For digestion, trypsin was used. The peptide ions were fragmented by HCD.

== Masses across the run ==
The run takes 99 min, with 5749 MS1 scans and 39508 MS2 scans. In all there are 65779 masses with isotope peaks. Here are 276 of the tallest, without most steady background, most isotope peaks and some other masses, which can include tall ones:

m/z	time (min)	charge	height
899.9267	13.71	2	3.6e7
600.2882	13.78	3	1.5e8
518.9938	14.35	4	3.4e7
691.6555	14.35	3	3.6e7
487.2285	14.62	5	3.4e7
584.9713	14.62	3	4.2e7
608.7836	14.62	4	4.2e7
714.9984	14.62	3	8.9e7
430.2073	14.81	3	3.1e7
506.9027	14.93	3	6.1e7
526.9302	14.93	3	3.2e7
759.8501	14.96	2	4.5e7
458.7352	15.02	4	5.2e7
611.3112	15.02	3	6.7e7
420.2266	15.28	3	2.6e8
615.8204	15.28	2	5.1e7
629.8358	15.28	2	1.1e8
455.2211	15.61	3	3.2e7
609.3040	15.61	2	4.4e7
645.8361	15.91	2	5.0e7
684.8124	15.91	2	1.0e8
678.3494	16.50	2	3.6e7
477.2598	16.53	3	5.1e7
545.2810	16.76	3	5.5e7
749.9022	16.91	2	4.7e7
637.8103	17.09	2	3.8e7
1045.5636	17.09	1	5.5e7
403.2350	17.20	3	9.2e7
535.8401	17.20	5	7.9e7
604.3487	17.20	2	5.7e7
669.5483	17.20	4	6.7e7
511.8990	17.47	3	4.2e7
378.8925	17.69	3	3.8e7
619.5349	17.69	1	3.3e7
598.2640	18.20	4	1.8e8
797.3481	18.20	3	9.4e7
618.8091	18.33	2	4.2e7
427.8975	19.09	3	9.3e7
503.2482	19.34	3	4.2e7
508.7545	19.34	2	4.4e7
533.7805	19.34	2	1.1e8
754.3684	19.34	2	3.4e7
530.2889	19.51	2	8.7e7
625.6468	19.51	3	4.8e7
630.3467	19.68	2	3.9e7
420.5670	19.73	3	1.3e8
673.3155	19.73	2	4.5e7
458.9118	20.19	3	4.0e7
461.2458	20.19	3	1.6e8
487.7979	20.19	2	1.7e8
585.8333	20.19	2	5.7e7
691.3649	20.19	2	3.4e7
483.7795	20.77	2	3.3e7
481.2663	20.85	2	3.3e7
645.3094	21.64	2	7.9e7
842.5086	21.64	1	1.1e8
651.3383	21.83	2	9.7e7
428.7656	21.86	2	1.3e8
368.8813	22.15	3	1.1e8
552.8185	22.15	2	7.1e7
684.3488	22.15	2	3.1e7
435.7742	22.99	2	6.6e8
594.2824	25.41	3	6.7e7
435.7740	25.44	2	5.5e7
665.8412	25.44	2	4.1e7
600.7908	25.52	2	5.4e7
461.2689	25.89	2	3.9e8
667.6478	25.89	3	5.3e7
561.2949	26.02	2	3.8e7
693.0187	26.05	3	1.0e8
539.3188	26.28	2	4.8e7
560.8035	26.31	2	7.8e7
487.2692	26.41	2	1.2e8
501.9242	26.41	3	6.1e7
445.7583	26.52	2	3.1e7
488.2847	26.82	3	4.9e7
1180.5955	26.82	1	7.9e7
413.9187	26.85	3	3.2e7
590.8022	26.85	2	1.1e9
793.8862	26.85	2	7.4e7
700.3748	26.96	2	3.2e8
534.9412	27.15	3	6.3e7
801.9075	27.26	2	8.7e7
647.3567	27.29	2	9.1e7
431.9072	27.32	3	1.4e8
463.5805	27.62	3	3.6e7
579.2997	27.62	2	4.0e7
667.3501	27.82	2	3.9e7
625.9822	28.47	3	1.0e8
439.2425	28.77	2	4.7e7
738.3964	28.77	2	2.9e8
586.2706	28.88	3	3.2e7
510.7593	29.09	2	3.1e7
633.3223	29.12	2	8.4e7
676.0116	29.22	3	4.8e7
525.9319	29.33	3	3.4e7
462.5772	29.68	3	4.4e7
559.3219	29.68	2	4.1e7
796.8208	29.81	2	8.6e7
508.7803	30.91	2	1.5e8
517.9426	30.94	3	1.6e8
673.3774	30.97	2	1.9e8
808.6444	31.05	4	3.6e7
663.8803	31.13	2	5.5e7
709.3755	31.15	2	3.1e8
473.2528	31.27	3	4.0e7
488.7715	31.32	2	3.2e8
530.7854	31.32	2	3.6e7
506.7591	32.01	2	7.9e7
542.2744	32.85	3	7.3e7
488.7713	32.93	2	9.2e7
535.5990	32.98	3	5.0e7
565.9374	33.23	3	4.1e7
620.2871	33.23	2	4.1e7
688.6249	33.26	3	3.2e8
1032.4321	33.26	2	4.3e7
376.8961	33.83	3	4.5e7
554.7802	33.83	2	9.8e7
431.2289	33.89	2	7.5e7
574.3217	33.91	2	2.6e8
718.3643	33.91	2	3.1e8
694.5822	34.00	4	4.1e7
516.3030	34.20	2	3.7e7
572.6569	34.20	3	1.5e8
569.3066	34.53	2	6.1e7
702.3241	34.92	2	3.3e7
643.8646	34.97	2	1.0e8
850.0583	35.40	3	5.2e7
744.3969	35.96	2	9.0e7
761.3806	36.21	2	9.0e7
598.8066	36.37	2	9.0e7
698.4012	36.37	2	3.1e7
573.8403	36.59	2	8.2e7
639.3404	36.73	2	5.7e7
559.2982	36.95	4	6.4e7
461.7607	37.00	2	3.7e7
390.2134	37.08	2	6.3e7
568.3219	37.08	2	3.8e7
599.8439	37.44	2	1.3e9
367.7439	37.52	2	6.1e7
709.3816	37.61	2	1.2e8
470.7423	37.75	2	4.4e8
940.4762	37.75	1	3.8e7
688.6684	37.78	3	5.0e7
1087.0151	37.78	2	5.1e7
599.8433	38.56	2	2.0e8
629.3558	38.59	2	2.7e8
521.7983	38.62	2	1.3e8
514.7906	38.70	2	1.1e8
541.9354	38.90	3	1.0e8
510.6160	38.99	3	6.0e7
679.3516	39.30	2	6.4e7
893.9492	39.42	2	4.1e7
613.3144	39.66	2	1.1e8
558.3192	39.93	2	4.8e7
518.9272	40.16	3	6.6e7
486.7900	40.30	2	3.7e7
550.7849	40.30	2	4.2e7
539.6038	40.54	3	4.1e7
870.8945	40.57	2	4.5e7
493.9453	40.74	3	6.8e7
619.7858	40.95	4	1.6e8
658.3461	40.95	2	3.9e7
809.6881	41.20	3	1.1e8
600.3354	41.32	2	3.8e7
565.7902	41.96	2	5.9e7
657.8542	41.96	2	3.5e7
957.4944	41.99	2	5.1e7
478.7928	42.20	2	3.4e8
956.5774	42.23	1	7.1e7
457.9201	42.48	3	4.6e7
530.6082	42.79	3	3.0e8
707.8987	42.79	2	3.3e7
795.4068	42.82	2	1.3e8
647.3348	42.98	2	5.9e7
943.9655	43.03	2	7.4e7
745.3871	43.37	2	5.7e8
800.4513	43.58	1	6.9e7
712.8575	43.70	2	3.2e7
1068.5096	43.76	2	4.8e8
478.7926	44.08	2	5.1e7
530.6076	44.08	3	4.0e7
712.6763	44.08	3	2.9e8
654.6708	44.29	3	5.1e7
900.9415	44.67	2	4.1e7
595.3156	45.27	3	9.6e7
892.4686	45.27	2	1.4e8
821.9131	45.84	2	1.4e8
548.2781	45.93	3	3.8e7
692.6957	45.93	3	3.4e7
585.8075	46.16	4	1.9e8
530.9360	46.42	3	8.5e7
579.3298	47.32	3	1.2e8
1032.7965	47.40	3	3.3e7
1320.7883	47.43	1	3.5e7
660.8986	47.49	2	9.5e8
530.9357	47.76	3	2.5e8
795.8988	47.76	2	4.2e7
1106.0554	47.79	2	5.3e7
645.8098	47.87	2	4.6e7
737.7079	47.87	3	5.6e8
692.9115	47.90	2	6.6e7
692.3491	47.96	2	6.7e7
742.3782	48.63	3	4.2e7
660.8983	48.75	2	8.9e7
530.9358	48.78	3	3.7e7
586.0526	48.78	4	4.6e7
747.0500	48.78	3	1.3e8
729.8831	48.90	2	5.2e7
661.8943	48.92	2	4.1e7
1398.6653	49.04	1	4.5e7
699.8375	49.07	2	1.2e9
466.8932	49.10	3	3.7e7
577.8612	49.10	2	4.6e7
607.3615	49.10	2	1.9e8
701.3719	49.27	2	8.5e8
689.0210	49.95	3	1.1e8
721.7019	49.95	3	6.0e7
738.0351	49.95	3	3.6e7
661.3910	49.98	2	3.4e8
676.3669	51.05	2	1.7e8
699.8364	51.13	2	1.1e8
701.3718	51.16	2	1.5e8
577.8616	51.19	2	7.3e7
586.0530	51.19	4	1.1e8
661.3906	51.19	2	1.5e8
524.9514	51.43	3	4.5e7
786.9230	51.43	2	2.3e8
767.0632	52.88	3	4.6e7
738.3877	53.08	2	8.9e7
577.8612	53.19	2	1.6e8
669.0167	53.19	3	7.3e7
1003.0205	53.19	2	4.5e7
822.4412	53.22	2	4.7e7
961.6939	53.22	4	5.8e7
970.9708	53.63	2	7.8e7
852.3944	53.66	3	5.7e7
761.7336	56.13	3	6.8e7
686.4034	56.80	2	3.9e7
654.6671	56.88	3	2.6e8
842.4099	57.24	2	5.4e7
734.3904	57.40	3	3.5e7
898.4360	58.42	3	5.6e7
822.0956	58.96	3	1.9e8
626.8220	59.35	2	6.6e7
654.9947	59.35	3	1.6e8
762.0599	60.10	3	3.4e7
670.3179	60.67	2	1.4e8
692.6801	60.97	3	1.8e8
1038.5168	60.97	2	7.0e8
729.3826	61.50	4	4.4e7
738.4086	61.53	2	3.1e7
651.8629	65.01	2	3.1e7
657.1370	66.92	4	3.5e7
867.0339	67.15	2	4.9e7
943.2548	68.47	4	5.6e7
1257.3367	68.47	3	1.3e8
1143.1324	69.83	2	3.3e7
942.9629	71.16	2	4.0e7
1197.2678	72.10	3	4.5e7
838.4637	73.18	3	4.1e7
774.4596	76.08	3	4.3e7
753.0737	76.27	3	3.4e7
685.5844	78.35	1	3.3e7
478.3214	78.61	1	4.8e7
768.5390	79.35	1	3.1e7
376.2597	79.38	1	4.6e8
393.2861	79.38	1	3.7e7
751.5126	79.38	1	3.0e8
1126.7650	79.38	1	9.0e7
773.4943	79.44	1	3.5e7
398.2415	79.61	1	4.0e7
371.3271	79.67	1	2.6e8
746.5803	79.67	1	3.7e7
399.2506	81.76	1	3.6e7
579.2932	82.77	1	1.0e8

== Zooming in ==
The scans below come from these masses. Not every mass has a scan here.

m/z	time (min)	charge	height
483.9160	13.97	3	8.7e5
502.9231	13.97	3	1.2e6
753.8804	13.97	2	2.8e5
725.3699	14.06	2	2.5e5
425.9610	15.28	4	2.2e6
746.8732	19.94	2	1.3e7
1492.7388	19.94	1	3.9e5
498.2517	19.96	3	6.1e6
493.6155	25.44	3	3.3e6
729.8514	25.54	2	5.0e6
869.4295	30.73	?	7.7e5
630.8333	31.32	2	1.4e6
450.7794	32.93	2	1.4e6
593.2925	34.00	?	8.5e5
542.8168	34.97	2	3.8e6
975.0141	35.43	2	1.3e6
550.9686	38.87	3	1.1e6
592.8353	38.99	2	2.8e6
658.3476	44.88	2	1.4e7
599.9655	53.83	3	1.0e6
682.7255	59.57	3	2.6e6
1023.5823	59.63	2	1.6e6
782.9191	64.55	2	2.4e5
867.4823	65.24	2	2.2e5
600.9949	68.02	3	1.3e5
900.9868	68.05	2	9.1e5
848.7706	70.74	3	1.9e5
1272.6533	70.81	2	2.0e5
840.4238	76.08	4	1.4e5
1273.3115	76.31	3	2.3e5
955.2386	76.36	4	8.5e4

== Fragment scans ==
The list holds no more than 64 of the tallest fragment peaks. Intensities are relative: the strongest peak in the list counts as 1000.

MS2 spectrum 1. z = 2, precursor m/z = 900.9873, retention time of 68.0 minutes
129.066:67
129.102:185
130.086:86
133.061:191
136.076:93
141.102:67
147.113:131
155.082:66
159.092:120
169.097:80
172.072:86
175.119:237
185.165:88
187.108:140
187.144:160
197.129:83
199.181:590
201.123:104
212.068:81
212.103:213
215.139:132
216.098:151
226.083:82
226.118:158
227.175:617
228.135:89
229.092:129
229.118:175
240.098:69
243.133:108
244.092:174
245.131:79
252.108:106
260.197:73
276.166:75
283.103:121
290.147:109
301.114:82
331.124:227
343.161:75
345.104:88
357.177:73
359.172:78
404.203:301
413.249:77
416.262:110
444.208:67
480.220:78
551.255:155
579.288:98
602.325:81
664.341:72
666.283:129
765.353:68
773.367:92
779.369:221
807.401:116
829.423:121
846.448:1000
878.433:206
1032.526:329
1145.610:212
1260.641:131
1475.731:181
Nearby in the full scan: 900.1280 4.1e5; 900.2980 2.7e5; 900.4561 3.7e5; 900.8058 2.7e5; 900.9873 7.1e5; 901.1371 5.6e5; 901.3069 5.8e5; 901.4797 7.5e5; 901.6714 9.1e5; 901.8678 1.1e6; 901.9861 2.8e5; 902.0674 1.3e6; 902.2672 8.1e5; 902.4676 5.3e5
Top candidate: LLVSQDLWPFGEQLR (near certain, 99%)
Explained peaks: 175.12 -> y1, 416.26 -> y3, 602.33 -> y5, 846.45 -> y7, 1032.53 -> y8, 1145.61 -> y9, 1260.64 -> y10, 1475.73 -> y12, 227.18 -> b2, 829.42 -> y7-NH3, 199.18 -> a2, 331.12 -> int SQD, 357.18 -> int QDL, 444.21 -> int SQDL, 159.09 -> immonium W

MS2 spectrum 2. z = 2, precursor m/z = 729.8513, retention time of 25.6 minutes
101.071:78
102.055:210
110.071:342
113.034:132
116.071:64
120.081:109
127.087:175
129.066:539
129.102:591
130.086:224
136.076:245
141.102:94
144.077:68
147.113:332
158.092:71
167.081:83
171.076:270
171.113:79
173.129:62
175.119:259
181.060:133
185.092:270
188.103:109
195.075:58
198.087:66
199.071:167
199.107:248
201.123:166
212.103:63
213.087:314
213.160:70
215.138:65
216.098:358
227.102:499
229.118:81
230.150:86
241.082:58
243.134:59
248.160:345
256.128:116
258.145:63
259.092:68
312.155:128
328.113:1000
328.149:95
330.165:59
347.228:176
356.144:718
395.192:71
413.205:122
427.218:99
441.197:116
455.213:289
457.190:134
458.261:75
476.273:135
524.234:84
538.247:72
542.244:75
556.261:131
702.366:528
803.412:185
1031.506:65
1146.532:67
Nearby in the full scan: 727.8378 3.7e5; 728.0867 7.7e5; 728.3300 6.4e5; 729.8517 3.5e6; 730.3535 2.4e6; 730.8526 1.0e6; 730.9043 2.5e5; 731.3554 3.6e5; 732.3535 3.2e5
Top candidate: TNPDDLTPEEVTK (near certain, 99%)
Explained peaks: 147.11 -> y1, 248.16 -> y2, 347.23 -> y3, 476.27 -> y4, 702.37 -> y6, 803.41 -> y7, 216.10 -> b2, 129.10 -> y1-H2O, 130.09 -> y1-NH3, 230.15 -> y2-H2O, 458.26 -> y4-H2O, 198.09 -> b2-H2O, 199.07 -> b2-NH3, 188.10 -> a2, 312.16 -> int DLT-H2O, 328.11 -> int PDD, 328.15 -> int TPE, 330.17 -> int DLT, 356.14 -> int PEE, 427.22 -> int DLTP, 441.20 -> int PDDL, 455.21 -> int PEEV, 457.19 -> int TPEE, 542.24 -> int PDDLT, 556.26 -> int PEEVT, 102.06 -> immonium E

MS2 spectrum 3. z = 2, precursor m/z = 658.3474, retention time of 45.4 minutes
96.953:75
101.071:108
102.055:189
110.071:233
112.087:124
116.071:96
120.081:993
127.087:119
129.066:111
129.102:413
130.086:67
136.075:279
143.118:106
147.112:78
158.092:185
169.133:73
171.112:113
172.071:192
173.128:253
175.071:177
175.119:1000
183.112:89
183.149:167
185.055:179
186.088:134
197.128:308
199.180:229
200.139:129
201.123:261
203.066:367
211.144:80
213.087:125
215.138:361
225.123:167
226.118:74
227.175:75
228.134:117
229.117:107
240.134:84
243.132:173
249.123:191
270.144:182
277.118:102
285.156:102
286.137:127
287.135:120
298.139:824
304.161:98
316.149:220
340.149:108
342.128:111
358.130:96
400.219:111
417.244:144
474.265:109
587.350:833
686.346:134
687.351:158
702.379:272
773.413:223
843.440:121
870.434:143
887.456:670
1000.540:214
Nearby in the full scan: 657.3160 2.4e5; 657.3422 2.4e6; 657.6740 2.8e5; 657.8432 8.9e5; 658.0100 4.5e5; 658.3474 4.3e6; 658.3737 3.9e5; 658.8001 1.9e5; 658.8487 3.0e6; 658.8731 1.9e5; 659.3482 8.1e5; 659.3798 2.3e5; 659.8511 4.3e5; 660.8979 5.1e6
Top candidate: LSDINGELEAVR (toss-up, 60%); else LSDNIGELEAVR (long shot, 10%)
The order of two neighbouring residues is in doubt.
Explained peaks, taking the likeliest candidate: 175.12 -> y1, 474.27 -> y4, 587.35 -> y5, 773.41 -> y7, 887.46 -> y8, 1000.54 -> y9, 201.12 -> b2, 316.15 -> b3, 158.09 -> y1-NH3, 870.43 -> y8-NH3, 183.11 -> b2-H2O, 298.14 -> b3-H2O, 173.13 -> a2, 285.16 -> int ING, 102.06 -> immonium E, 112.09 -> immonium R-NH3

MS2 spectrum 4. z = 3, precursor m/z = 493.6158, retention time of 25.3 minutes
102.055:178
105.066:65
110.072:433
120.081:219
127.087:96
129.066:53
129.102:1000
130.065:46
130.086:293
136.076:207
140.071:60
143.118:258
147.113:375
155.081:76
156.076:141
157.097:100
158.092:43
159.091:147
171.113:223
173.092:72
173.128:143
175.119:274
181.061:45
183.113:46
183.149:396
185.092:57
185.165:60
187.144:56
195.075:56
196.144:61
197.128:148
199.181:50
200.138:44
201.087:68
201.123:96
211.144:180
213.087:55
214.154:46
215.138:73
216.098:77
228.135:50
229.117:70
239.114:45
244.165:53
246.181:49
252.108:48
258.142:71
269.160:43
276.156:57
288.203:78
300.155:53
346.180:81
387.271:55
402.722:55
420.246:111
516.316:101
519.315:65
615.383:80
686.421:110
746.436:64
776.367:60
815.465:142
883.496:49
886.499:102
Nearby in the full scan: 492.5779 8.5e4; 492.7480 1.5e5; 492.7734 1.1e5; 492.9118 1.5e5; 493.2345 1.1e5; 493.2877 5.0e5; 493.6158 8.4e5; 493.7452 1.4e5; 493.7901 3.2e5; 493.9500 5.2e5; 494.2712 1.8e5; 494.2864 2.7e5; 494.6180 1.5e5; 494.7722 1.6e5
Top candidate: GVPLTQHNLVSSVK (near certain, 99%)
Explained peaks: 147.11 -> y1, 246.18 -> y2, 420.25 -> y4, 519.32 -> y5, 746.44 -> y7, 883.50 -> y8, 157.10 -> b2, 130.09 -> y1-NH3, 129.10 -> a2, 110.07 -> immonium H

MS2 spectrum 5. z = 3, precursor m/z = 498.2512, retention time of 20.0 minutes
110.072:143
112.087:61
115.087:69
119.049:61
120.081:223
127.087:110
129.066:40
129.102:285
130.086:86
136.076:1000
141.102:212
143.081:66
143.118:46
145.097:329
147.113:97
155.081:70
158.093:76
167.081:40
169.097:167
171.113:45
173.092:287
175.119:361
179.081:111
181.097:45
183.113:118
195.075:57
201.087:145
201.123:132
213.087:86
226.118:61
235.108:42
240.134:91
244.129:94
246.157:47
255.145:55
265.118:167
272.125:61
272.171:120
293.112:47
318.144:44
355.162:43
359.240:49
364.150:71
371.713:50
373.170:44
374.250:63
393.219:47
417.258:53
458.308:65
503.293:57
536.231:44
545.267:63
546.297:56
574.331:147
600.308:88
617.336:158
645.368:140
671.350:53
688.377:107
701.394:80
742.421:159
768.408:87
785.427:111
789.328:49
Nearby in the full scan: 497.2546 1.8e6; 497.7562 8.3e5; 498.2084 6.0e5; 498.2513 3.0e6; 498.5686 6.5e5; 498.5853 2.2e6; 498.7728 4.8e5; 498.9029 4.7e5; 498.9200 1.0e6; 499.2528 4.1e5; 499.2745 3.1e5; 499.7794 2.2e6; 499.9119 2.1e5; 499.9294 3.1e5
Top candidate: TAAEYATPAAEK[Carbamyl]AR (very likely, 85%)
Explained peaks: 175.12 -> y1, 246.16 -> y2, 417.26 -> y3, 546.30 -> y4, 617.34 -> y5, 688.38 -> y6, 785.43 -> y7, 393.22 -> y7++, 173.09 -> b2, 244.13 -> b3, 373.17 -> b4, 536.23 -> b5, 158.09 -> y1-NH3, 600.31 -> y5-NH3, 671.35 -> y6-NH3, 768.41 -> y7-NH3, 155.08 -> b2-H2O, 226.12 -> b3-H2O, 355.16 -> b4-H2O, 145.10 -> a2, 115.09 -> int AA-CO, 141.10 -> int PA-CO, 143.08 -> int AA, 169.10 -> int PA, 201.09 -> int AE, 235.11 -> int YA, 240.13 -> int PAA, 265.12 -> int EY-CO, 272.13 -> int AAE, 293.11 -> int EY, 364.15 -> int AEY, 112.09 -> immonium R-NH3, 136.08 -> immonium Y

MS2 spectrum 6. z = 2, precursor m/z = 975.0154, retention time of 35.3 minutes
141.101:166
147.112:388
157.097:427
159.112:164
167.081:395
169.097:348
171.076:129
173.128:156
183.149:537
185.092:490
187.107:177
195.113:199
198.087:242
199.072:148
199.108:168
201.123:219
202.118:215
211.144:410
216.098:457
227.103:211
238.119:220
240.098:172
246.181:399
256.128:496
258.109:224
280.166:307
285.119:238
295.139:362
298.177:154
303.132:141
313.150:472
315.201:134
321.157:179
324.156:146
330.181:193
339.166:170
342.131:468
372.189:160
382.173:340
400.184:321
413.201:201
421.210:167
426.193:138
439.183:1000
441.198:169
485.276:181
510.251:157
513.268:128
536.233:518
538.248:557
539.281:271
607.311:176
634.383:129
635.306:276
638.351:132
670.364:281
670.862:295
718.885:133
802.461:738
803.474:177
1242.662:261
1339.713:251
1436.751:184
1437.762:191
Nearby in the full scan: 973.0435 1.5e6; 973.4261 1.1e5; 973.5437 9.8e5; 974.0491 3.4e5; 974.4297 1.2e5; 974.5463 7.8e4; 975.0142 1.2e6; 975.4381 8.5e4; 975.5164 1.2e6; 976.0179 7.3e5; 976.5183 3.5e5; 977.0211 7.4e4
Top candidate: LPSQSPPPEDVPASTSLVK (likely, 75%); else LPSQSPPPEDVPGSTSLIK (long shot, 15%); else LPSQSPPPDDIPASSSLIK (long shot, 10%)
The fragments do not clearly separate these candidates.
Explained peaks, taking the likeliest candidate: 147.11 -> y1, 246.18 -> y2, 634.38 -> y6, 802.46 -> y8, 1242.66 -> y12, 1339.71 -> y13, 670.36 -> y13++, 1436.75 -> y14, 718.89 -> y14++, 211.14 -> b2, 298.18 -> b3, 513.27 -> b5, 280.17 -> b3-H2O, 183.15 -> a2, 485.28 -> a5, 238.12 -> int PAS-H2O, 256.13 -> int PAS, 285.12 -> int SQS-H2O, 295.14 -> int PSQ-H2O, 303.13 -> int SQS, 313.15 -> int PSQ, 324.16 -> int PPE, 342.13 -> int PED, 400.18 -> int PSQS, 421.21 -> int PPPE, 439.18 -> int PPED, 441.20 -> int PEDV, 536.23 -> int PPPED, 538.25 -> int PPEDV, 635.31 -> int PPPEDV, 670.86 -> y13++ isotope, 1437.76 -> y14 isotope

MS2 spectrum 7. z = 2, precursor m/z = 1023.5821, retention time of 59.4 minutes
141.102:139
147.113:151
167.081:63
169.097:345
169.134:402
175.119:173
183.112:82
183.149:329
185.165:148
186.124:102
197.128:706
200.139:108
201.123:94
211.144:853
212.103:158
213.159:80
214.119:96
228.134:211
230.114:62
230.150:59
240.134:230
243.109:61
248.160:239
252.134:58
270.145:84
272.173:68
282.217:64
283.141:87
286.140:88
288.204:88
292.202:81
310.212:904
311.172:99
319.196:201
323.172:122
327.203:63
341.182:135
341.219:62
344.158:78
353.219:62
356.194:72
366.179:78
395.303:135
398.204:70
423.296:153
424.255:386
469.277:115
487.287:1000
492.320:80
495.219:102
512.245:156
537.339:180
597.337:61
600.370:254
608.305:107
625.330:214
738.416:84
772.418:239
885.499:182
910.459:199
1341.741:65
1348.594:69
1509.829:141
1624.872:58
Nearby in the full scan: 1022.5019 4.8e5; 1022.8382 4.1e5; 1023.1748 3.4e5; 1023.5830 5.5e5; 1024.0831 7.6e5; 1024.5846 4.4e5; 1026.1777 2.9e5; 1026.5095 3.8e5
Top candidate: IPVINPATQNIIGDIPAATK (near certain, 99%)
Explained peaks: 147.11 -> y1, 248.16 -> y2, 319.20 -> y3, 487.29 -> y5, 600.37 -> y6, 772.42 -> y8, 885.50 -> y9, 1341.74 -> y13, 1509.83 -> y15, 211.14 -> b2, 310.21 -> b3, 423.30 -> b4, 537.34 -> b5, 230.15 -> y2-H2O, 469.28 -> y5-H2O, 292.20 -> b3-H2O, 183.15 -> a2, 282.22 -> a3, 395.30 -> a4, 141.10 -> int PA-CO, 169.10 -> int PA, 169.13 -> int PV-CO, 185.17 -> int VI-CO, 197.13 -> int PV, 200.14 -> int IN-CO, 212.10 -> int NP, 213.16 -> int VI, 228.13 -> int IN, 230.11 -> int TQ, 240.13 -> int PAA, 243.11 -> int QN, 252.13 -> int PAT-H2O, 270.15 -> int PAT, 283.14 -> int NPA, 286.14 -> int IGD, 327.20 -> int VIN, 341.18 -> int PAAT, 341.22 -> int NII, 344.16 -> int TQN, 353.22 -> int IPAA, 356.19 -> int QNI, 398.20 -> int PATQ, 424.26 -> int PVIN, 512.25 -> int PATQN, 625.33 -> int PATQNI

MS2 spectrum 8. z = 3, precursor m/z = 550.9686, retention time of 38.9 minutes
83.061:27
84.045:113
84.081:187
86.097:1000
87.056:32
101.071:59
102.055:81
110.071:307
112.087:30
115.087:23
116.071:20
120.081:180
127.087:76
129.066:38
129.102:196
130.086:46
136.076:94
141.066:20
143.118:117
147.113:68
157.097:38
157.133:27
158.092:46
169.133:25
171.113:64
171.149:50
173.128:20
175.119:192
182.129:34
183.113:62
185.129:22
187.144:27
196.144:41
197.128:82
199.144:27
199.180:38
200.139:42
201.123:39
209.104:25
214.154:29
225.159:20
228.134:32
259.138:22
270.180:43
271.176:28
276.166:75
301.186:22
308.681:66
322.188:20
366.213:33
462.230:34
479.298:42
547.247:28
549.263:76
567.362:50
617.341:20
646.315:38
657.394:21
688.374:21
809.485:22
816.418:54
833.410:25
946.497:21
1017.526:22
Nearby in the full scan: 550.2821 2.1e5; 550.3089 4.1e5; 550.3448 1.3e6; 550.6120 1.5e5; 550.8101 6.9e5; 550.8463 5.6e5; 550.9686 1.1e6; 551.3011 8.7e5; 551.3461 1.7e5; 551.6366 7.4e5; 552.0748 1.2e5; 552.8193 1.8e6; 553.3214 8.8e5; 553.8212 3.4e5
Top candidate: QLAALHALGNISGETR (very likely, 90%)
Explained peaks: 175.12 -> y1, 276.17 -> y2, 462.23 -> y4, 549.26 -> y5, 833.41 -> y8, 946.50 -> y9, 1017.53 -> y10, 688.37 -> b14++, 158.09 -> y1-NH3, 259.14 -> y2-NH3, 366.21 -> b4-H2O, 479.30 -> b5-H2O, 617.34 -> b6-NH3, 308.68 -> b6-H2O++, 101.07 -> a1, 214.15 -> a2, 143.12 -> int LG-CO, 157.13 -> int LA-CO, 171.11 -> int LG, 173.13 -> int IS-CO, 183.11 -> int IS-H2O, 185.13 -> int LA, 200.14 -> int NI-CO, 201.12 -> int IS, 209.10 -> int HA, 228.13 -> int NI, 322.19 -> int ALH, 84.05 -> immonium E-H2O, 86.10 -> immonium L/I, 87.06 -> immonium N, 102.06 -> immonium E, 110.07 -> immonium H, 112.09 -> immonium R-NH3

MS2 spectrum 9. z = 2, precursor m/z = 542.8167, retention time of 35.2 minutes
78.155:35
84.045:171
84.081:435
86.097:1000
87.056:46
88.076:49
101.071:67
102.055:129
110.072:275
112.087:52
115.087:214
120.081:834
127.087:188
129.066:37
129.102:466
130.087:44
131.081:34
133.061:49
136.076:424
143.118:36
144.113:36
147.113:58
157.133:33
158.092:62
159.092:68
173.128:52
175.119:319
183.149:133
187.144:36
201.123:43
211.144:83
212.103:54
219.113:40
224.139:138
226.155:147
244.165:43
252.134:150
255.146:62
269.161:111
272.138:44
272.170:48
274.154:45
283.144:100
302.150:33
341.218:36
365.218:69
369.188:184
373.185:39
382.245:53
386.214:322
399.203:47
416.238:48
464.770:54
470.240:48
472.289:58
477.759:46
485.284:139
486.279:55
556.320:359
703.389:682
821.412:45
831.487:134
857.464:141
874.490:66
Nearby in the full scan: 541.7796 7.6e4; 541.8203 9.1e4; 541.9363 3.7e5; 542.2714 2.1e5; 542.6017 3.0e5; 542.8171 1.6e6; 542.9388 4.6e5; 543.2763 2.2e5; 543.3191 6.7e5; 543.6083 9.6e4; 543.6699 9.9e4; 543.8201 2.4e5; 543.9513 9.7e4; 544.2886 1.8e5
Top candidate: LPK[Carbamyl]FAVPNR (very likely, 85%)
Explained peaks: 175.12 -> y1, 386.21 -> y3, 485.28 -> y4, 556.32 -> y5, 703.39 -> y6, 874.49 -> y7, 486.28 -> y8++, 211.14 -> b2, 382.25 -> b3, 158.09 -> y1-NH3, 272.14 -> y2-NH3, 369.19 -> y3-NH3, 857.46 -> y7-NH3, 477.76 -> y8-NH3++, 365.22 -> b3-NH3, 183.15 -> a2, 212.10 -> int PN, 219.11 -> int FA, 269.16 -> int PK[Carbamyl], 86.10 -> immonium L/I, 87.06 -> immonium N, 112.09 -> immonium R-NH3, 120.08 -> immonium F

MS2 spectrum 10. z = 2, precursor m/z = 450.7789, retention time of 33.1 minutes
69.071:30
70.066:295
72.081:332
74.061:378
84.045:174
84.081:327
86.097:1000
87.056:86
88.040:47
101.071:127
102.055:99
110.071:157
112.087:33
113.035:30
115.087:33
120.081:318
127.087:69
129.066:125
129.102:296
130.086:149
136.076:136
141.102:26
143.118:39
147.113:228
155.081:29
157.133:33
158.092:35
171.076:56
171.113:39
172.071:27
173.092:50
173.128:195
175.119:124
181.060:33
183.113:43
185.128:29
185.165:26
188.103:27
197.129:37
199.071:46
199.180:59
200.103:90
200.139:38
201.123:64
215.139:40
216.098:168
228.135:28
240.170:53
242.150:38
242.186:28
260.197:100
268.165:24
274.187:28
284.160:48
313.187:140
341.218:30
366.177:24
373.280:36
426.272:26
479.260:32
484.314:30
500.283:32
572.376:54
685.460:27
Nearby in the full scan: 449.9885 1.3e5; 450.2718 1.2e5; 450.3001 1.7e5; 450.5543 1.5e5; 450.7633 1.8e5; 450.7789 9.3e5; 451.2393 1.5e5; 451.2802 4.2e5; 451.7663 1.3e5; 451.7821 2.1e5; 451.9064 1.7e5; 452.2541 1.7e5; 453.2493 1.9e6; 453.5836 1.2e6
Top candidate: TNLAQLIK (near certain, 99%)
Explained peaks: 147.11 -> y1, 260.20 -> y2, 373.28 -> y3, 572.38 -> y5, 685.46 -> y6, 216.10 -> b2, 129.10 -> y1-H2O, 130.09 -> y1-NH3, 242.19 -> y2-H2O, 484.31 -> y4-NH3, 199.07 -> b2-NH3, 74.06 -> a1, 188.10 -> a2, 313.19 -> int LAQ, 426.27 -> int LAQL, 84.05 -> immonium Q-NH3, 84.08 -> immonium K-NH3, 86.10 -> immonium L/I, 87.06 -> immonium N, 101.07 -> immonium Q

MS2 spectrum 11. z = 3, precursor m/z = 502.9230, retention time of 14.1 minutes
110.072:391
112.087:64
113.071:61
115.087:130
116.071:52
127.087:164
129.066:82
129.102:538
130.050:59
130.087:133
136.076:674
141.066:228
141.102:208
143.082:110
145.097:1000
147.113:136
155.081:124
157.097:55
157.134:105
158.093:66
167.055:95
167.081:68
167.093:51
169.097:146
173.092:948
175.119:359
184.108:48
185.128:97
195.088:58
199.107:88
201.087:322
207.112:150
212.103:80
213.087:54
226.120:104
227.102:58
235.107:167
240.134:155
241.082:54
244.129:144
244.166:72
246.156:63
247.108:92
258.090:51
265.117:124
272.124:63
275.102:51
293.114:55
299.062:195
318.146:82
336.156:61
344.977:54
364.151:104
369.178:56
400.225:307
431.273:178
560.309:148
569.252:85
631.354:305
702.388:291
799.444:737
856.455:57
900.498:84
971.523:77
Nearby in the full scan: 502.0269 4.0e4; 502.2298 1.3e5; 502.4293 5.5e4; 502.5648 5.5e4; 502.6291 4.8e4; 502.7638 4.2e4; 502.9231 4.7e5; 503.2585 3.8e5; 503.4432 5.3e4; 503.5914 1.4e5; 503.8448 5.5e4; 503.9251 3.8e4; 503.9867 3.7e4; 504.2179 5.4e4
Compared with scan 5, this peptide measures about 14.02 Da heavier. Recurring here: that scan's b2, b3, y1 and y2. Shifted by that mass, divided by the ion's charge: that scan's y3 to 431.27, y5 to 631.35, y6 to 702.39, y7 to 799.44, y7++ to 400.23.
Top candidate: TAAEYATPAAEK[Carbamidomethyl]AR (very likely, 90%)
Explained peaks: 175.12 -> y1, 246.16 -> y2, 431.27 -> y3, 631.35 -> y5, 702.39 -> y6, 799.44 -> y7, 400.23 -> y7++, 900.50 -> y8, 971.52 -> y9, 173.09 -> b2, 244.13 -> b3, 158.09 -> y1-NH3, 155.08 -> b2-H2O, 226.12 -> b3-H2O, 145.10 -> a2, 115.09 -> int AA-CO, 141.10 -> int PA-CO, 143.08 -> int AA, 169.10 -> int PA, 199.11 -> int TP, 201.09 -> int AE, 207.11 -> int YA-CO, 235.11 -> int YA, 240.13 -> int PAA, 265.12 -> int EY-CO, 272.12 -> int AAE, 275.10 -> int EY-H2O, 293.11 -> int EY, 318.15 -> int YAT-H2O, 336.16 -> int YAT, 364.15 -> int AEY, 369.18 -> int PAAE, 112.09 -> immonium R-NH3, 136.08 -> immonium Y

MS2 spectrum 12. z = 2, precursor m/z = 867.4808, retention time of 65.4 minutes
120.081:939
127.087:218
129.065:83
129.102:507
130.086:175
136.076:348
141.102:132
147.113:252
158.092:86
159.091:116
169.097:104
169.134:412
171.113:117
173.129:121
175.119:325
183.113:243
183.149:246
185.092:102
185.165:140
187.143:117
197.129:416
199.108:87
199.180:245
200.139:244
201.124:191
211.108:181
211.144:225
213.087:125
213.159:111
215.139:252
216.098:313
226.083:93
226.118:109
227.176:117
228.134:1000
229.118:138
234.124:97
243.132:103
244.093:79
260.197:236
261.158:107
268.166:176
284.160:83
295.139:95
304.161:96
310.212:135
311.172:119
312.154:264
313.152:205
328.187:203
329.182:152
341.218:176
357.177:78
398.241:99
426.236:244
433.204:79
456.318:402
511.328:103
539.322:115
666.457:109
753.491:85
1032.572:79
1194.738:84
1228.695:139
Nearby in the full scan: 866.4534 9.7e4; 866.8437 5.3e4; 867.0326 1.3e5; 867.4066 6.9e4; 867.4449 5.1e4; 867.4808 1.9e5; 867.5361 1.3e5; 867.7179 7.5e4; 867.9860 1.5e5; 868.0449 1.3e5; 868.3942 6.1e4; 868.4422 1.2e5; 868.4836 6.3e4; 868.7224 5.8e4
Top candidate: LNLTPVALM[Oxidation]EASLFAK (very likely, 90%)
Explained peaks: 147.11 -> y1, 228.13 -> b2, 341.22 -> b3, 539.32 -> b5, 129.10 -> y1-H2O, 130.09 -> y1-NH3, 201.12 -> y2-NH3, 1032.57 -> y10-CH4SO, 1228.70 -> y12-CH4SO, 211.11 -> b2-NH3, 200.14 -> a2, 511.33 -> a5, 268.17 -> int PVA, 311.17 -> int NLT-H2O, 329.18 -> int NLT, 426.24 -> int NLTP, 120.08 -> immonium F

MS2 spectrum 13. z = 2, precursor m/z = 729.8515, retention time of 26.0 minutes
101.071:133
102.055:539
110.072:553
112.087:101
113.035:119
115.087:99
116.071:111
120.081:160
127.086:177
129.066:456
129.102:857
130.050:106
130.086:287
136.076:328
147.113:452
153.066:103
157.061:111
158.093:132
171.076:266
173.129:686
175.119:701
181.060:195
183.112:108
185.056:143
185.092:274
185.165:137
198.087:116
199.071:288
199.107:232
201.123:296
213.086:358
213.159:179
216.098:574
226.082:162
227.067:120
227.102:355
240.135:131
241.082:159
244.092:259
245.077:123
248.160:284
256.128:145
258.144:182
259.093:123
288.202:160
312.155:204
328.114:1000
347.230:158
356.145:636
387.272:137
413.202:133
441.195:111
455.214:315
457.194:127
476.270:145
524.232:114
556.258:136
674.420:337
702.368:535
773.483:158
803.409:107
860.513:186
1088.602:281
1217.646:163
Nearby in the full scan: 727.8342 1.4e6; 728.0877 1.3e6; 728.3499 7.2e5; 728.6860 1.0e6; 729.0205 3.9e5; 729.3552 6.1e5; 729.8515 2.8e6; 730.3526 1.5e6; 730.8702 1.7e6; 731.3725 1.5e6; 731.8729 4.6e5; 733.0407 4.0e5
The same precursor as scan 2 and at about the same time. The peaks in common include scan 2's b2, y1, y2, y3, y4, y6 and y7.
Top candidate: TNPDDLTPEEVTK (near certain, 99%)
Explained peaks: 147.11 -> y1, 248.16 -> y2, 347.23 -> y3, 476.27 -> y4, 702.37 -> y6, 803.41 -> y7, 216.10 -> b2, 129.10 -> y1-H2O, 130.09 -> y1-NH3, 198.09 -> b2-H2O, 199.07 -> b2-NH3, 102.06 -> immonium E

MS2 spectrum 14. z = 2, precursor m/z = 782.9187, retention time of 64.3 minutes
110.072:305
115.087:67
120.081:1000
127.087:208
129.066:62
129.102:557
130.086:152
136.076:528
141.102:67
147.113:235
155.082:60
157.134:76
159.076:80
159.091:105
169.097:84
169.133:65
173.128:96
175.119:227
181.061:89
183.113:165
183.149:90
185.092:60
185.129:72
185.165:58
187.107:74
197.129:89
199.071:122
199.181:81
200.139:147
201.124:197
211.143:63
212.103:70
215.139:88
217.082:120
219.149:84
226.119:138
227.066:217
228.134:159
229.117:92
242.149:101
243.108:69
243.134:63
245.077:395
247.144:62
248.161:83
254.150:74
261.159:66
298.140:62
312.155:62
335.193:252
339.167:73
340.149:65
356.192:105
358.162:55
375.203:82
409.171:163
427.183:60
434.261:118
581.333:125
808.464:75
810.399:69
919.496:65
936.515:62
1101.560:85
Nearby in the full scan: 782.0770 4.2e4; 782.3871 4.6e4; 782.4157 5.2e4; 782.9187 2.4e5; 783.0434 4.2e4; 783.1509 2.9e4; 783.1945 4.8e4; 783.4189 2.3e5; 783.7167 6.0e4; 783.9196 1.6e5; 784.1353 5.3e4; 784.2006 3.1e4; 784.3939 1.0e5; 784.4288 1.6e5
Top candidate: EDLSALQNLFVSTK (near certain, 99%)
Explained peaks: 147.11 -> y1, 248.16 -> y2, 335.19 -> y3, 434.26 -> y4, 581.33 -> y5, 808.46 -> y7, 936.52 -> y8, 245.08 -> b2, 358.16 -> b3, 129.10 -> y1-H2O, 130.09 -> y1-NH3, 919.50 -> y8-NH3, 227.07 -> b2-H2O, 340.15 -> b3-H2O, 427.18 -> b4-H2O, 217.08 -> a2, 356.19 -> int LQN, 375.20 -> int NLF, 120.08 -> immonium F

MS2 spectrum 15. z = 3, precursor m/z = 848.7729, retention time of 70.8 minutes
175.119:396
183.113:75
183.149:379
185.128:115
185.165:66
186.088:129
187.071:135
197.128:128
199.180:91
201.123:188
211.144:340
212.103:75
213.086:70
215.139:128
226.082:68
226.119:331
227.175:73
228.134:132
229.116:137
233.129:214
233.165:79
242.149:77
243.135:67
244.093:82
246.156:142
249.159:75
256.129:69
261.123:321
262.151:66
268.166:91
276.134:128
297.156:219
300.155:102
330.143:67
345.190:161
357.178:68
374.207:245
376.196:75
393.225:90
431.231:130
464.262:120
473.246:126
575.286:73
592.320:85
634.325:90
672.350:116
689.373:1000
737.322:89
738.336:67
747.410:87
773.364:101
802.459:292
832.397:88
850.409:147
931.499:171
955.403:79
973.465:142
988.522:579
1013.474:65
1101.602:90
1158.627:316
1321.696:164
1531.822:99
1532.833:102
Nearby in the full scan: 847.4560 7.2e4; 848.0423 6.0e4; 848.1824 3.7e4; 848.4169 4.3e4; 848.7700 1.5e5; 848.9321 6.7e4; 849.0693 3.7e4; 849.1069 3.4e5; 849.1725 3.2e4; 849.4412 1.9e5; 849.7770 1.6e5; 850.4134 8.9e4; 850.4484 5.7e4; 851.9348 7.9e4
Top candidate: FQGGSPYIYPLYGLGELPQAFAR (near certain, 99%)
Explained peaks: 175.12 -> y1, 246.16 -> y2, 393.23 -> y3, 464.26 -> y4, 592.32 -> y5, 689.37 -> y6, 345.19 -> y6++, 802.46 -> y7, 931.50 -> y8, 988.52 -> y9, 1101.60 -> y10, 1158.63 -> y11, 1321.70 -> y12, 1531.82 -> y14, 276.13 -> b2, 737.32 -> b7, 850.41 -> b8, 1013.47 -> b9, 376.20 -> y3-NH3, 672.35 -> y6-NH3, 832.40 -> b8-H2O, 183.15 -> int PL-CO, 186.09 -> int QG, 187.07 -> int GE, 211.14 -> int PL, 215.14 -> int EL-CO, 226.12 -> int PQ, 228.13 -> int GLG, 233.13 -> int PY-CO, 243.14 -> int EL, 261.12 -> int PY, 297.16 -> int PQA, 300.16 -> int LGE, 330.14 -> int QGGS, 357.18 -> int GLGE, 374.21 -> int PYI, 431.23 -> int PLYG, 634.33 -> int PYIYP, 747.41 -> int PYIYPL, 1532.83 -> y14 isotope

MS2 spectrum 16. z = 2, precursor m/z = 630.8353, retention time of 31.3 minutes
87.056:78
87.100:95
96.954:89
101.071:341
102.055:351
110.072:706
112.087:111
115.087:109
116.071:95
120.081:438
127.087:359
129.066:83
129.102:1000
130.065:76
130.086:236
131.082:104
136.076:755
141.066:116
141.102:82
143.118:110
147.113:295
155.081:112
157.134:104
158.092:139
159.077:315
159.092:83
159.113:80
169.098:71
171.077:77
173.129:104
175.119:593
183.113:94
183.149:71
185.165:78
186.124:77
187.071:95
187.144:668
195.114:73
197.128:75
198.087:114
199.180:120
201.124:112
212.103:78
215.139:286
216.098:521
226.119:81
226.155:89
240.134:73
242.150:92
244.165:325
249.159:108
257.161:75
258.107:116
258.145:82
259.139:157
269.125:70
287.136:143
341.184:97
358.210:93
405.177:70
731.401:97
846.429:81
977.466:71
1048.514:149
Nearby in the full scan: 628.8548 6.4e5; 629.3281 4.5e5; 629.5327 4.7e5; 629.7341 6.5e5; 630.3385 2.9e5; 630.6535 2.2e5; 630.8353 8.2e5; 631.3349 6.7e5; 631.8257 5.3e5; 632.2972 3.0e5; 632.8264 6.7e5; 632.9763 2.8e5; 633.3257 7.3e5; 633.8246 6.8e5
Top candidate: TGGAIQEFVNPK (near certain, 99%)
Explained peaks: 147.11 -> y1, 244.17 -> y2, 358.21 -> y3, 159.08 -> b2, 216.10 -> b3, 287.14 -> b4, 129.10 -> y1-H2O, 130.09 -> y1-NH3, 226.16 -> y2-H2O, 341.18 -> y3-NH3, 141.07 -> b2-H2O, 198.09 -> b3-H2O, 269.13 -> b4-H2O, 131.08 -> a2, 259.14 -> a4, 242.15 -> int GAI, 405.18 -> int QEF, 87.06 -> immonium N, 101.07 -> immonium Q, 102.06 -> immonium E, 120.08 -> immonium F

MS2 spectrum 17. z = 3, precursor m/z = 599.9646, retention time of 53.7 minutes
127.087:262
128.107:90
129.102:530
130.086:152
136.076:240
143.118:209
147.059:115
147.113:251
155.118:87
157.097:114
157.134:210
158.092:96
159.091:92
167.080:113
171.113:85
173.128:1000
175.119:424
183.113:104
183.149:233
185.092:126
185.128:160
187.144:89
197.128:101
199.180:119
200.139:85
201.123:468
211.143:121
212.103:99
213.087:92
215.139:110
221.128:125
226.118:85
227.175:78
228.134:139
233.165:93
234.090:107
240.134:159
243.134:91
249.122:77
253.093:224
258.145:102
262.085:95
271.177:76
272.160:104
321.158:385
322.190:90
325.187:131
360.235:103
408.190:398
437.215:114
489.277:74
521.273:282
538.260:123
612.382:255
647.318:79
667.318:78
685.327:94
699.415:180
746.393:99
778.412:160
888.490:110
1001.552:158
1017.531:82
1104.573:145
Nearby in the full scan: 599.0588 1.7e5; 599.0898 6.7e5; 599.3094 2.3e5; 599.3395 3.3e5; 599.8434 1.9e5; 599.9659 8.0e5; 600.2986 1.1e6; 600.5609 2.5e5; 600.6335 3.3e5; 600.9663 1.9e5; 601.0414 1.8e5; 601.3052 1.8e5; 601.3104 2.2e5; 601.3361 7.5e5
Top candidate: ALHDTFSTFGSILSC[Propionamide]K (very likely, 90%)
Explained peaks: 147.11 -> y1, 321.16 -> y2, 408.19 -> y3, 521.27 -> y4, 778.41 -> y7, 185.13 -> b2, 322.19 -> b3, 437.22 -> b4, 538.26 -> b5, 685.33 -> b6, 129.10 -> y1-H2O, 130.09 -> y1-NH3, 667.32 -> b6-H2O, 157.13 -> a2, 240.13 -> int GSI-H2O, 258.15 -> int GSI

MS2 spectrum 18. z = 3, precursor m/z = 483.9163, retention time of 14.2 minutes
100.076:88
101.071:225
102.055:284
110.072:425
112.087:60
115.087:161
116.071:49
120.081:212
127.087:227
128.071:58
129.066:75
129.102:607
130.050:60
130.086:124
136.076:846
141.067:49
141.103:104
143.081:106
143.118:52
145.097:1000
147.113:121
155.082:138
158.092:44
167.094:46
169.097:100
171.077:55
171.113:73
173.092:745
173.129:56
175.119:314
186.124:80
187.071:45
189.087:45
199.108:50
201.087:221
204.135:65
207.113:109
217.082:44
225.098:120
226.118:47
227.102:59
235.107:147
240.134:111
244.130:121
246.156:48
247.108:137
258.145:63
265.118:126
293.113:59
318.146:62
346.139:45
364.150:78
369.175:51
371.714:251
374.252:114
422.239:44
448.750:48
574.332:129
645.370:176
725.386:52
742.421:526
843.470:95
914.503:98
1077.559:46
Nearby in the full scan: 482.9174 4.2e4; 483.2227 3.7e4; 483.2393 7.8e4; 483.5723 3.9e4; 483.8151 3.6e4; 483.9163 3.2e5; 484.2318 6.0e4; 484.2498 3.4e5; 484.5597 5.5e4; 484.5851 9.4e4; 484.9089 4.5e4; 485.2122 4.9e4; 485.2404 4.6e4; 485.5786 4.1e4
Compared with scan 11, the neutral mass is about 57.02 Da lighter. Shared peaks include scan 11's b2, b3, y1 and y2. Shifted by that mass, divided by the ion's charge: that scan's y3 to 374.25, y5 to 574.33, y6 to 645.37, y7 to 742.42, y7++ to 371.71.
Top candidate: TAAEYATPAAEKAR (near certain, 99%)
Explained peaks: 175.12 -> y1, 246.16 -> y2, 374.25 -> y3, 574.33 -> y5, 645.37 -> y6, 742.42 -> y7, 371.71 -> y7++, 843.47 -> y8, 422.24 -> y8++, 914.50 -> y9, 1077.56 -> y10, 173.09 -> b2, 244.13 -> b3, 158.09 -> y1-NH3, 725.39 -> y7-NH3, 448.75 -> y9-H2O++, 155.08 -> b2-H2O, 226.12 -> b3-H2O, 145.10 -> a2, 115.09 -> int AA-CO, 141.10 -> int PA-CO, 143.08 -> int AA, 169.10 -> int PA, 171.11 -> int TP-CO, 199.11 -> int TP, 201.09 -> int AE, 207.11 -> int YA-CO, 235.11 -> int YA, 240.13 -> int PAA, 258.15 -> int EK, 265.12 -> int EY-CO, 293.11 -> int EY, 346.14 -> int AEY-H2O, 364.15 -> int AEY, 369.18 -> int PAAE, 102.06 -> immonium E, 112.09 -> immonium R-NH3, 136.08 -> immonium Y

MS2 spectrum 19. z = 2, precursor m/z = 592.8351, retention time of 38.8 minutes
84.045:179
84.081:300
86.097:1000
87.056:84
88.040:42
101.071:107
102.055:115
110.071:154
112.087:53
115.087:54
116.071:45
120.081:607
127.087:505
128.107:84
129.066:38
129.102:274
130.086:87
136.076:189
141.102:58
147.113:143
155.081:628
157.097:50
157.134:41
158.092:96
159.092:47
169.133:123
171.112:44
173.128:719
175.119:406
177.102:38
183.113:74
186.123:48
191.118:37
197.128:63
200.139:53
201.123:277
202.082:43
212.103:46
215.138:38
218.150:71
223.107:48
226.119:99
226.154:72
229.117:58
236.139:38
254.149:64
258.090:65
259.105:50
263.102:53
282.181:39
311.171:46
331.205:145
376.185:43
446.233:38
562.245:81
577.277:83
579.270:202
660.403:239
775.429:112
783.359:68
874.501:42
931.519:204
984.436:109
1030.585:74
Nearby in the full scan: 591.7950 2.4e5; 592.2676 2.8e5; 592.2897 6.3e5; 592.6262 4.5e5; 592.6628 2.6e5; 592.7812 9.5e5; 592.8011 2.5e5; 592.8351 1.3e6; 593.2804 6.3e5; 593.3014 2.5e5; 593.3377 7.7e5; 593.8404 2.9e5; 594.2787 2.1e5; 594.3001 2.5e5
Top candidate: GPVGVDGLLTTR (near certain, 99%)
Explained peaks: 175.12 -> y1, 660.40 -> y6, 775.43 -> y7, 874.50 -> y8, 931.52 -> y9, 1030.59 -> y10, 155.08 -> b2, 254.15 -> b3, 311.17 -> b4, 158.09 -> y1-NH3, 236.14 -> b3-H2O, 127.09 -> a2, 226.15 -> a3, 86.10 -> immonium L/I, 88.04 -> immonium D, 112.09 -> immonium R-NH3

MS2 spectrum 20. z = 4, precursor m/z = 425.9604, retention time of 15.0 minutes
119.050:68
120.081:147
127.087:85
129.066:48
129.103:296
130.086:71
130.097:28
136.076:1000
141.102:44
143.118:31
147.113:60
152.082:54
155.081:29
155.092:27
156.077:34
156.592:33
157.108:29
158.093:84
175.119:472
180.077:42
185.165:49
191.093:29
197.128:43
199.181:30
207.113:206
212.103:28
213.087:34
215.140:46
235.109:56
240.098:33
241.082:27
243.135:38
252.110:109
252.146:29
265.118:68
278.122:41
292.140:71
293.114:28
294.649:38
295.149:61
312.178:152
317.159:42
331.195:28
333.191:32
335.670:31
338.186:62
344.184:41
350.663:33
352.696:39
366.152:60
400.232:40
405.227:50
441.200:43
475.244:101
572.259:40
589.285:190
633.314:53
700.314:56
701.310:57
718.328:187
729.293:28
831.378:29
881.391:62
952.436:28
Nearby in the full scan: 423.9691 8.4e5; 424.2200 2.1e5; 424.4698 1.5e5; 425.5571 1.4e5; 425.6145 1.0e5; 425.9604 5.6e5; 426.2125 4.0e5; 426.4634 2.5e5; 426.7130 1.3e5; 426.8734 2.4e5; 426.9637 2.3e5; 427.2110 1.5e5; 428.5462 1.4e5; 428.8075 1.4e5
Top candidate: LK[Carbamyl]HNNVAYENYHR (likely, 75%); else [Carbamyl]-LKHNNVAYENYHR (long shot, 15%)
Localization is not certain.
Explained peaks, taking the likeliest candidate: 175.12 -> y1, 312.18 -> y2, 156.59 -> y2++, 475.24 -> y3, 589.29 -> y4, 295.15 -> y4++, 718.33 -> y5, 881.39 -> y6, 441.20 -> y6++, 952.44 -> y7, 157.11 -> y1-H2O, 158.09 -> y1-NH3, 572.26 -> y4-NH3, 700.31 -> y5-H2O, 701.31 -> y5-NH3, 350.66 -> y5-H2O++, 405.23 -> b3-NH3, 633.31 -> b5-NH3, 317.16 -> b5-NH3++, 207.11 -> int AY-CO, 235.11 -> int AY, 252.11 -> int HN, 265.12 -> int YE-CO, 293.11 -> int YE, 366.15 -> int HNN, 136.08 -> immonium Y

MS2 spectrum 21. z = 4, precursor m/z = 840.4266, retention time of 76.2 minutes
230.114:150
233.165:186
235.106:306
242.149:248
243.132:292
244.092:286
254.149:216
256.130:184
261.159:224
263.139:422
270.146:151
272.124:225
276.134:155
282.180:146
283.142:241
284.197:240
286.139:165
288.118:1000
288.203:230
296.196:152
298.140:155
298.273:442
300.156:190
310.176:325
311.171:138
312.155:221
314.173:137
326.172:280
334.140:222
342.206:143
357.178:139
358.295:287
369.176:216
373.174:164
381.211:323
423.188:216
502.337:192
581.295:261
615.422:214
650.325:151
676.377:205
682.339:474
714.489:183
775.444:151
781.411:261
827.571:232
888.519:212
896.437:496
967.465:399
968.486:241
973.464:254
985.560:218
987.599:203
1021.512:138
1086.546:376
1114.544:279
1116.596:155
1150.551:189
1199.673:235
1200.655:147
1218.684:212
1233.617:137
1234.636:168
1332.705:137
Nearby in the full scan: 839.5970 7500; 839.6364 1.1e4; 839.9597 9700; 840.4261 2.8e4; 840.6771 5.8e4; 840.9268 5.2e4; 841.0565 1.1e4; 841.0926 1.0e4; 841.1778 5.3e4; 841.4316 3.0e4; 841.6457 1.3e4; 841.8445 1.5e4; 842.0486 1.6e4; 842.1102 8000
Top candidate: TDAYAELTPALSGLHVLVETYFADVTAEAYK (very likely, 90%)
Explained peaks: 310.18 -> y2, 381.21 -> y3, 581.30 -> y5, 682.34 -> y6, 781.41 -> y7, 896.44 -> y8, 967.47 -> y9, 1114.54 -> y10, 1086.55 -> y30+++, 288.12 -> b3, 1233.62 -> b12, 270.15 -> int TPA, 272.12 -> int AEA, 282.18 -> int PAL, 286.14 -> int ADV, 314.17 -> int AEL, 334.14 -> int FAD, 373.17 -> int TAEA

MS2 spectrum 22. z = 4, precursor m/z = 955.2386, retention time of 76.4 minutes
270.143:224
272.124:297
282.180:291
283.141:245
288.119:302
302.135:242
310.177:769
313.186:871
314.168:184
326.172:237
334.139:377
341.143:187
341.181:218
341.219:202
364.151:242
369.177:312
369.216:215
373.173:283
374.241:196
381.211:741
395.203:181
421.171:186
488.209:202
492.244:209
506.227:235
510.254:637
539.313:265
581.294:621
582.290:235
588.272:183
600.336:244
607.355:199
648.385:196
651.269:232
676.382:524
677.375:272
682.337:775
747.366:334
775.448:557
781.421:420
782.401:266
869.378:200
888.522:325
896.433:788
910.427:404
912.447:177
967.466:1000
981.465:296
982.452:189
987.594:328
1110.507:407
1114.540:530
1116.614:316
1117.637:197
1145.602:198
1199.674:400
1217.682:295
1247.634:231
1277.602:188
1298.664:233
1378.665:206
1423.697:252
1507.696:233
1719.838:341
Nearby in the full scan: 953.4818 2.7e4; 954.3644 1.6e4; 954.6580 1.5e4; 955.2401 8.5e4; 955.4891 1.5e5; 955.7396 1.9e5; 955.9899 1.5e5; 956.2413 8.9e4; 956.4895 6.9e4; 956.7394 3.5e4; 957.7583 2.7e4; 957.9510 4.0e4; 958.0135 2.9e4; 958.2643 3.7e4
Relative to scan 21, this peptide measures about 459.25 Da heavier. Recurring here: scan 21's y2, y3, y5, y6, y8, y9 and y10. Shifted by that mass: that scan's b3 to 747.37 (b7 here).
Top candidate: LQAFTDAYAELTPALSGLHVLVETYFADVTAEAYK (near certain, 99%)
Explained peaks: 310.18 -> y2, 381.21 -> y3, 510.25 -> y4, 581.29 -> y5, 682.34 -> y6, 896.43 -> y8, 967.47 -> y9, 1114.54 -> y10, 1277.60 -> y11, 1378.67 -> y12, 1507.70 -> y13, 1719.84 -> y15, 1247.63 -> y23++, 313.19 -> b3, 747.37 -> b7, 910.43 -> b8, 981.47 -> b9, 1110.51 -> b10, 492.24 -> y4-H2O, 270.14 -> int TPA, 272.12 -> int AEA, 282.18 -> int PAL, 288.12 -> int TDA, 302.14 -> int TAE, 314.17 -> int AEL, 334.14 -> int FAD, 364.15 -> int FTD, 373.17 -> int TAEA, 395.20 -> int SGLH, 421.17 -> int DAYA, 539.31 -> int PALSGL

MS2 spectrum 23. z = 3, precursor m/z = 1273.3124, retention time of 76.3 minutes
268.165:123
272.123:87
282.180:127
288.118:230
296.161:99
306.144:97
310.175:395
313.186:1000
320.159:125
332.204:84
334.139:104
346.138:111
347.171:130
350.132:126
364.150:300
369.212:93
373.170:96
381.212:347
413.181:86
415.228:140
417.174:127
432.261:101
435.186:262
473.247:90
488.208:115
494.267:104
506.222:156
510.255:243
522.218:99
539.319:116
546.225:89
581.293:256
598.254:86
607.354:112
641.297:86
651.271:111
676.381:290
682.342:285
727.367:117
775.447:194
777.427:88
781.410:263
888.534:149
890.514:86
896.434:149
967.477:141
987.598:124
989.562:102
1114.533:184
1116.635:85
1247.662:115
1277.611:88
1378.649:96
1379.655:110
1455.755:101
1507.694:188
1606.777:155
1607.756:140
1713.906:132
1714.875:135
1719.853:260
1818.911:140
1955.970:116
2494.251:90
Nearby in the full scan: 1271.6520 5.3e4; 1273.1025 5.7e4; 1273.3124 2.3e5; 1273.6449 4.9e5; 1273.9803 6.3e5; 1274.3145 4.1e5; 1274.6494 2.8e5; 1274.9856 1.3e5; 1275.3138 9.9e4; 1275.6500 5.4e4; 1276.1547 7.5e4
Same neutral mass as scan 22, at another charge and at about the same time. The peaks in common include that scan's y6, y8, y9, y10, y11, y12, y13 and y15.
Top candidate: LQAFTDAYAELTPALSGLHVLVETYFADVTAEAYK (near certain, 99%)
Explained peaks: 310.18 -> y2, 381.21 -> y3, 510.26 -> y4, 581.29 -> y5, 682.34 -> y6, 781.41 -> y7, 896.43 -> y8, 967.48 -> y9, 1114.53 -> y10, 1277.61 -> y11, 1378.65 -> y12, 1507.69 -> y13, 1606.78 -> y14, 1719.85 -> y15, 1818.91 -> y16, 1955.97 -> y17, 313.19 -> b3, 296.16 -> b3-NH3, 272.12 -> int AEA, 282.18 -> int PAL, 288.12 -> int TDA, 306.14 -> int AYA, 320.16 -> int AFT, 334.14 -> int FAD, 346.14 -> int FTD-H2O, 347.17 -> int QAF, 350.13 -> int DAY, 364.15 -> int FTD, 369.21 -> int PALS, 373.17 -> int TAEA, 435.19 -> int AFTD, 539.32 -> int PALSGL, 1379.66 -> y12 isotope

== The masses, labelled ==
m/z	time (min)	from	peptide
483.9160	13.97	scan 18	TAAEYATPAAEKAR
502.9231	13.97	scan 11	TAAEYATPAAEK[Carbamidomethyl]AR
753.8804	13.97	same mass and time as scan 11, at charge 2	TAAEYATPAAEK[Carbamidomethyl]AR
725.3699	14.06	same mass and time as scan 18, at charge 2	TAAEYATPAAEKAR
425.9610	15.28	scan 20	LK[Carbamyl]HNNVAYENYHR (site uncertain)
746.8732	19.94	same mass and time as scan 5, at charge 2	TAAEYATPAAEK[Carbamyl]AR
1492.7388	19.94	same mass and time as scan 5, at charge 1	TAAEYATPAAEK[Carbamyl]AR
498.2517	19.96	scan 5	TAAEYATPAAEK[Carbamyl]AR
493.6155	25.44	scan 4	GVPLTQHNLVSSVK
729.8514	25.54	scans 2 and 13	TNPDDLTPEEVTK
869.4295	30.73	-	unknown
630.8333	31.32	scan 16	TGGAIQEFVNPK
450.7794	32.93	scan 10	TNLAQLIK
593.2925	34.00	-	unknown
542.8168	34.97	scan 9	LPK[Carbamyl]FAVPNR
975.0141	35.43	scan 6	LPSQSPPPEDVPASTSLVK (uncertain)
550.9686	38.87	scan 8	QLAALHALGNISGETR
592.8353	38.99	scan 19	GPVGVDGLLTTR
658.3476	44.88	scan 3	LSDINGELEAVR (uncertain)
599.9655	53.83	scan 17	ALHDTFSTFGSILSC[Propionamide]K
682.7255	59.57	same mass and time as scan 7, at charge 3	IPVINPATQNIIGDIPAATK
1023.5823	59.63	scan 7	IPVINPATQNIIGDIPAATK
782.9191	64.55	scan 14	EDLSALQNLFVSTK
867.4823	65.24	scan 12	LNLTPVALM[Oxidation]EASLFAK
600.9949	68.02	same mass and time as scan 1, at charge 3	LLVSQDLWPFGEQLR
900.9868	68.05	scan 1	LLVSQDLWPFGEQLR
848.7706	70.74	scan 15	FQGGSPYIYPLYGLGELPQAFAR
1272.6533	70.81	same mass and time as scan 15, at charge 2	FQGGSPYIYPLYGLGELPQAFAR
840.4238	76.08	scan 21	TDAYAELTPALSGLHVLVETYFADVTAEAYK
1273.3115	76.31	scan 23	LQAFTDAYAELTPALSGLHVLVETYFADVTAEAYK
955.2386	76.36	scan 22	LQAFTDAYAELTPALSGLHVLVETYFADVTAEAYK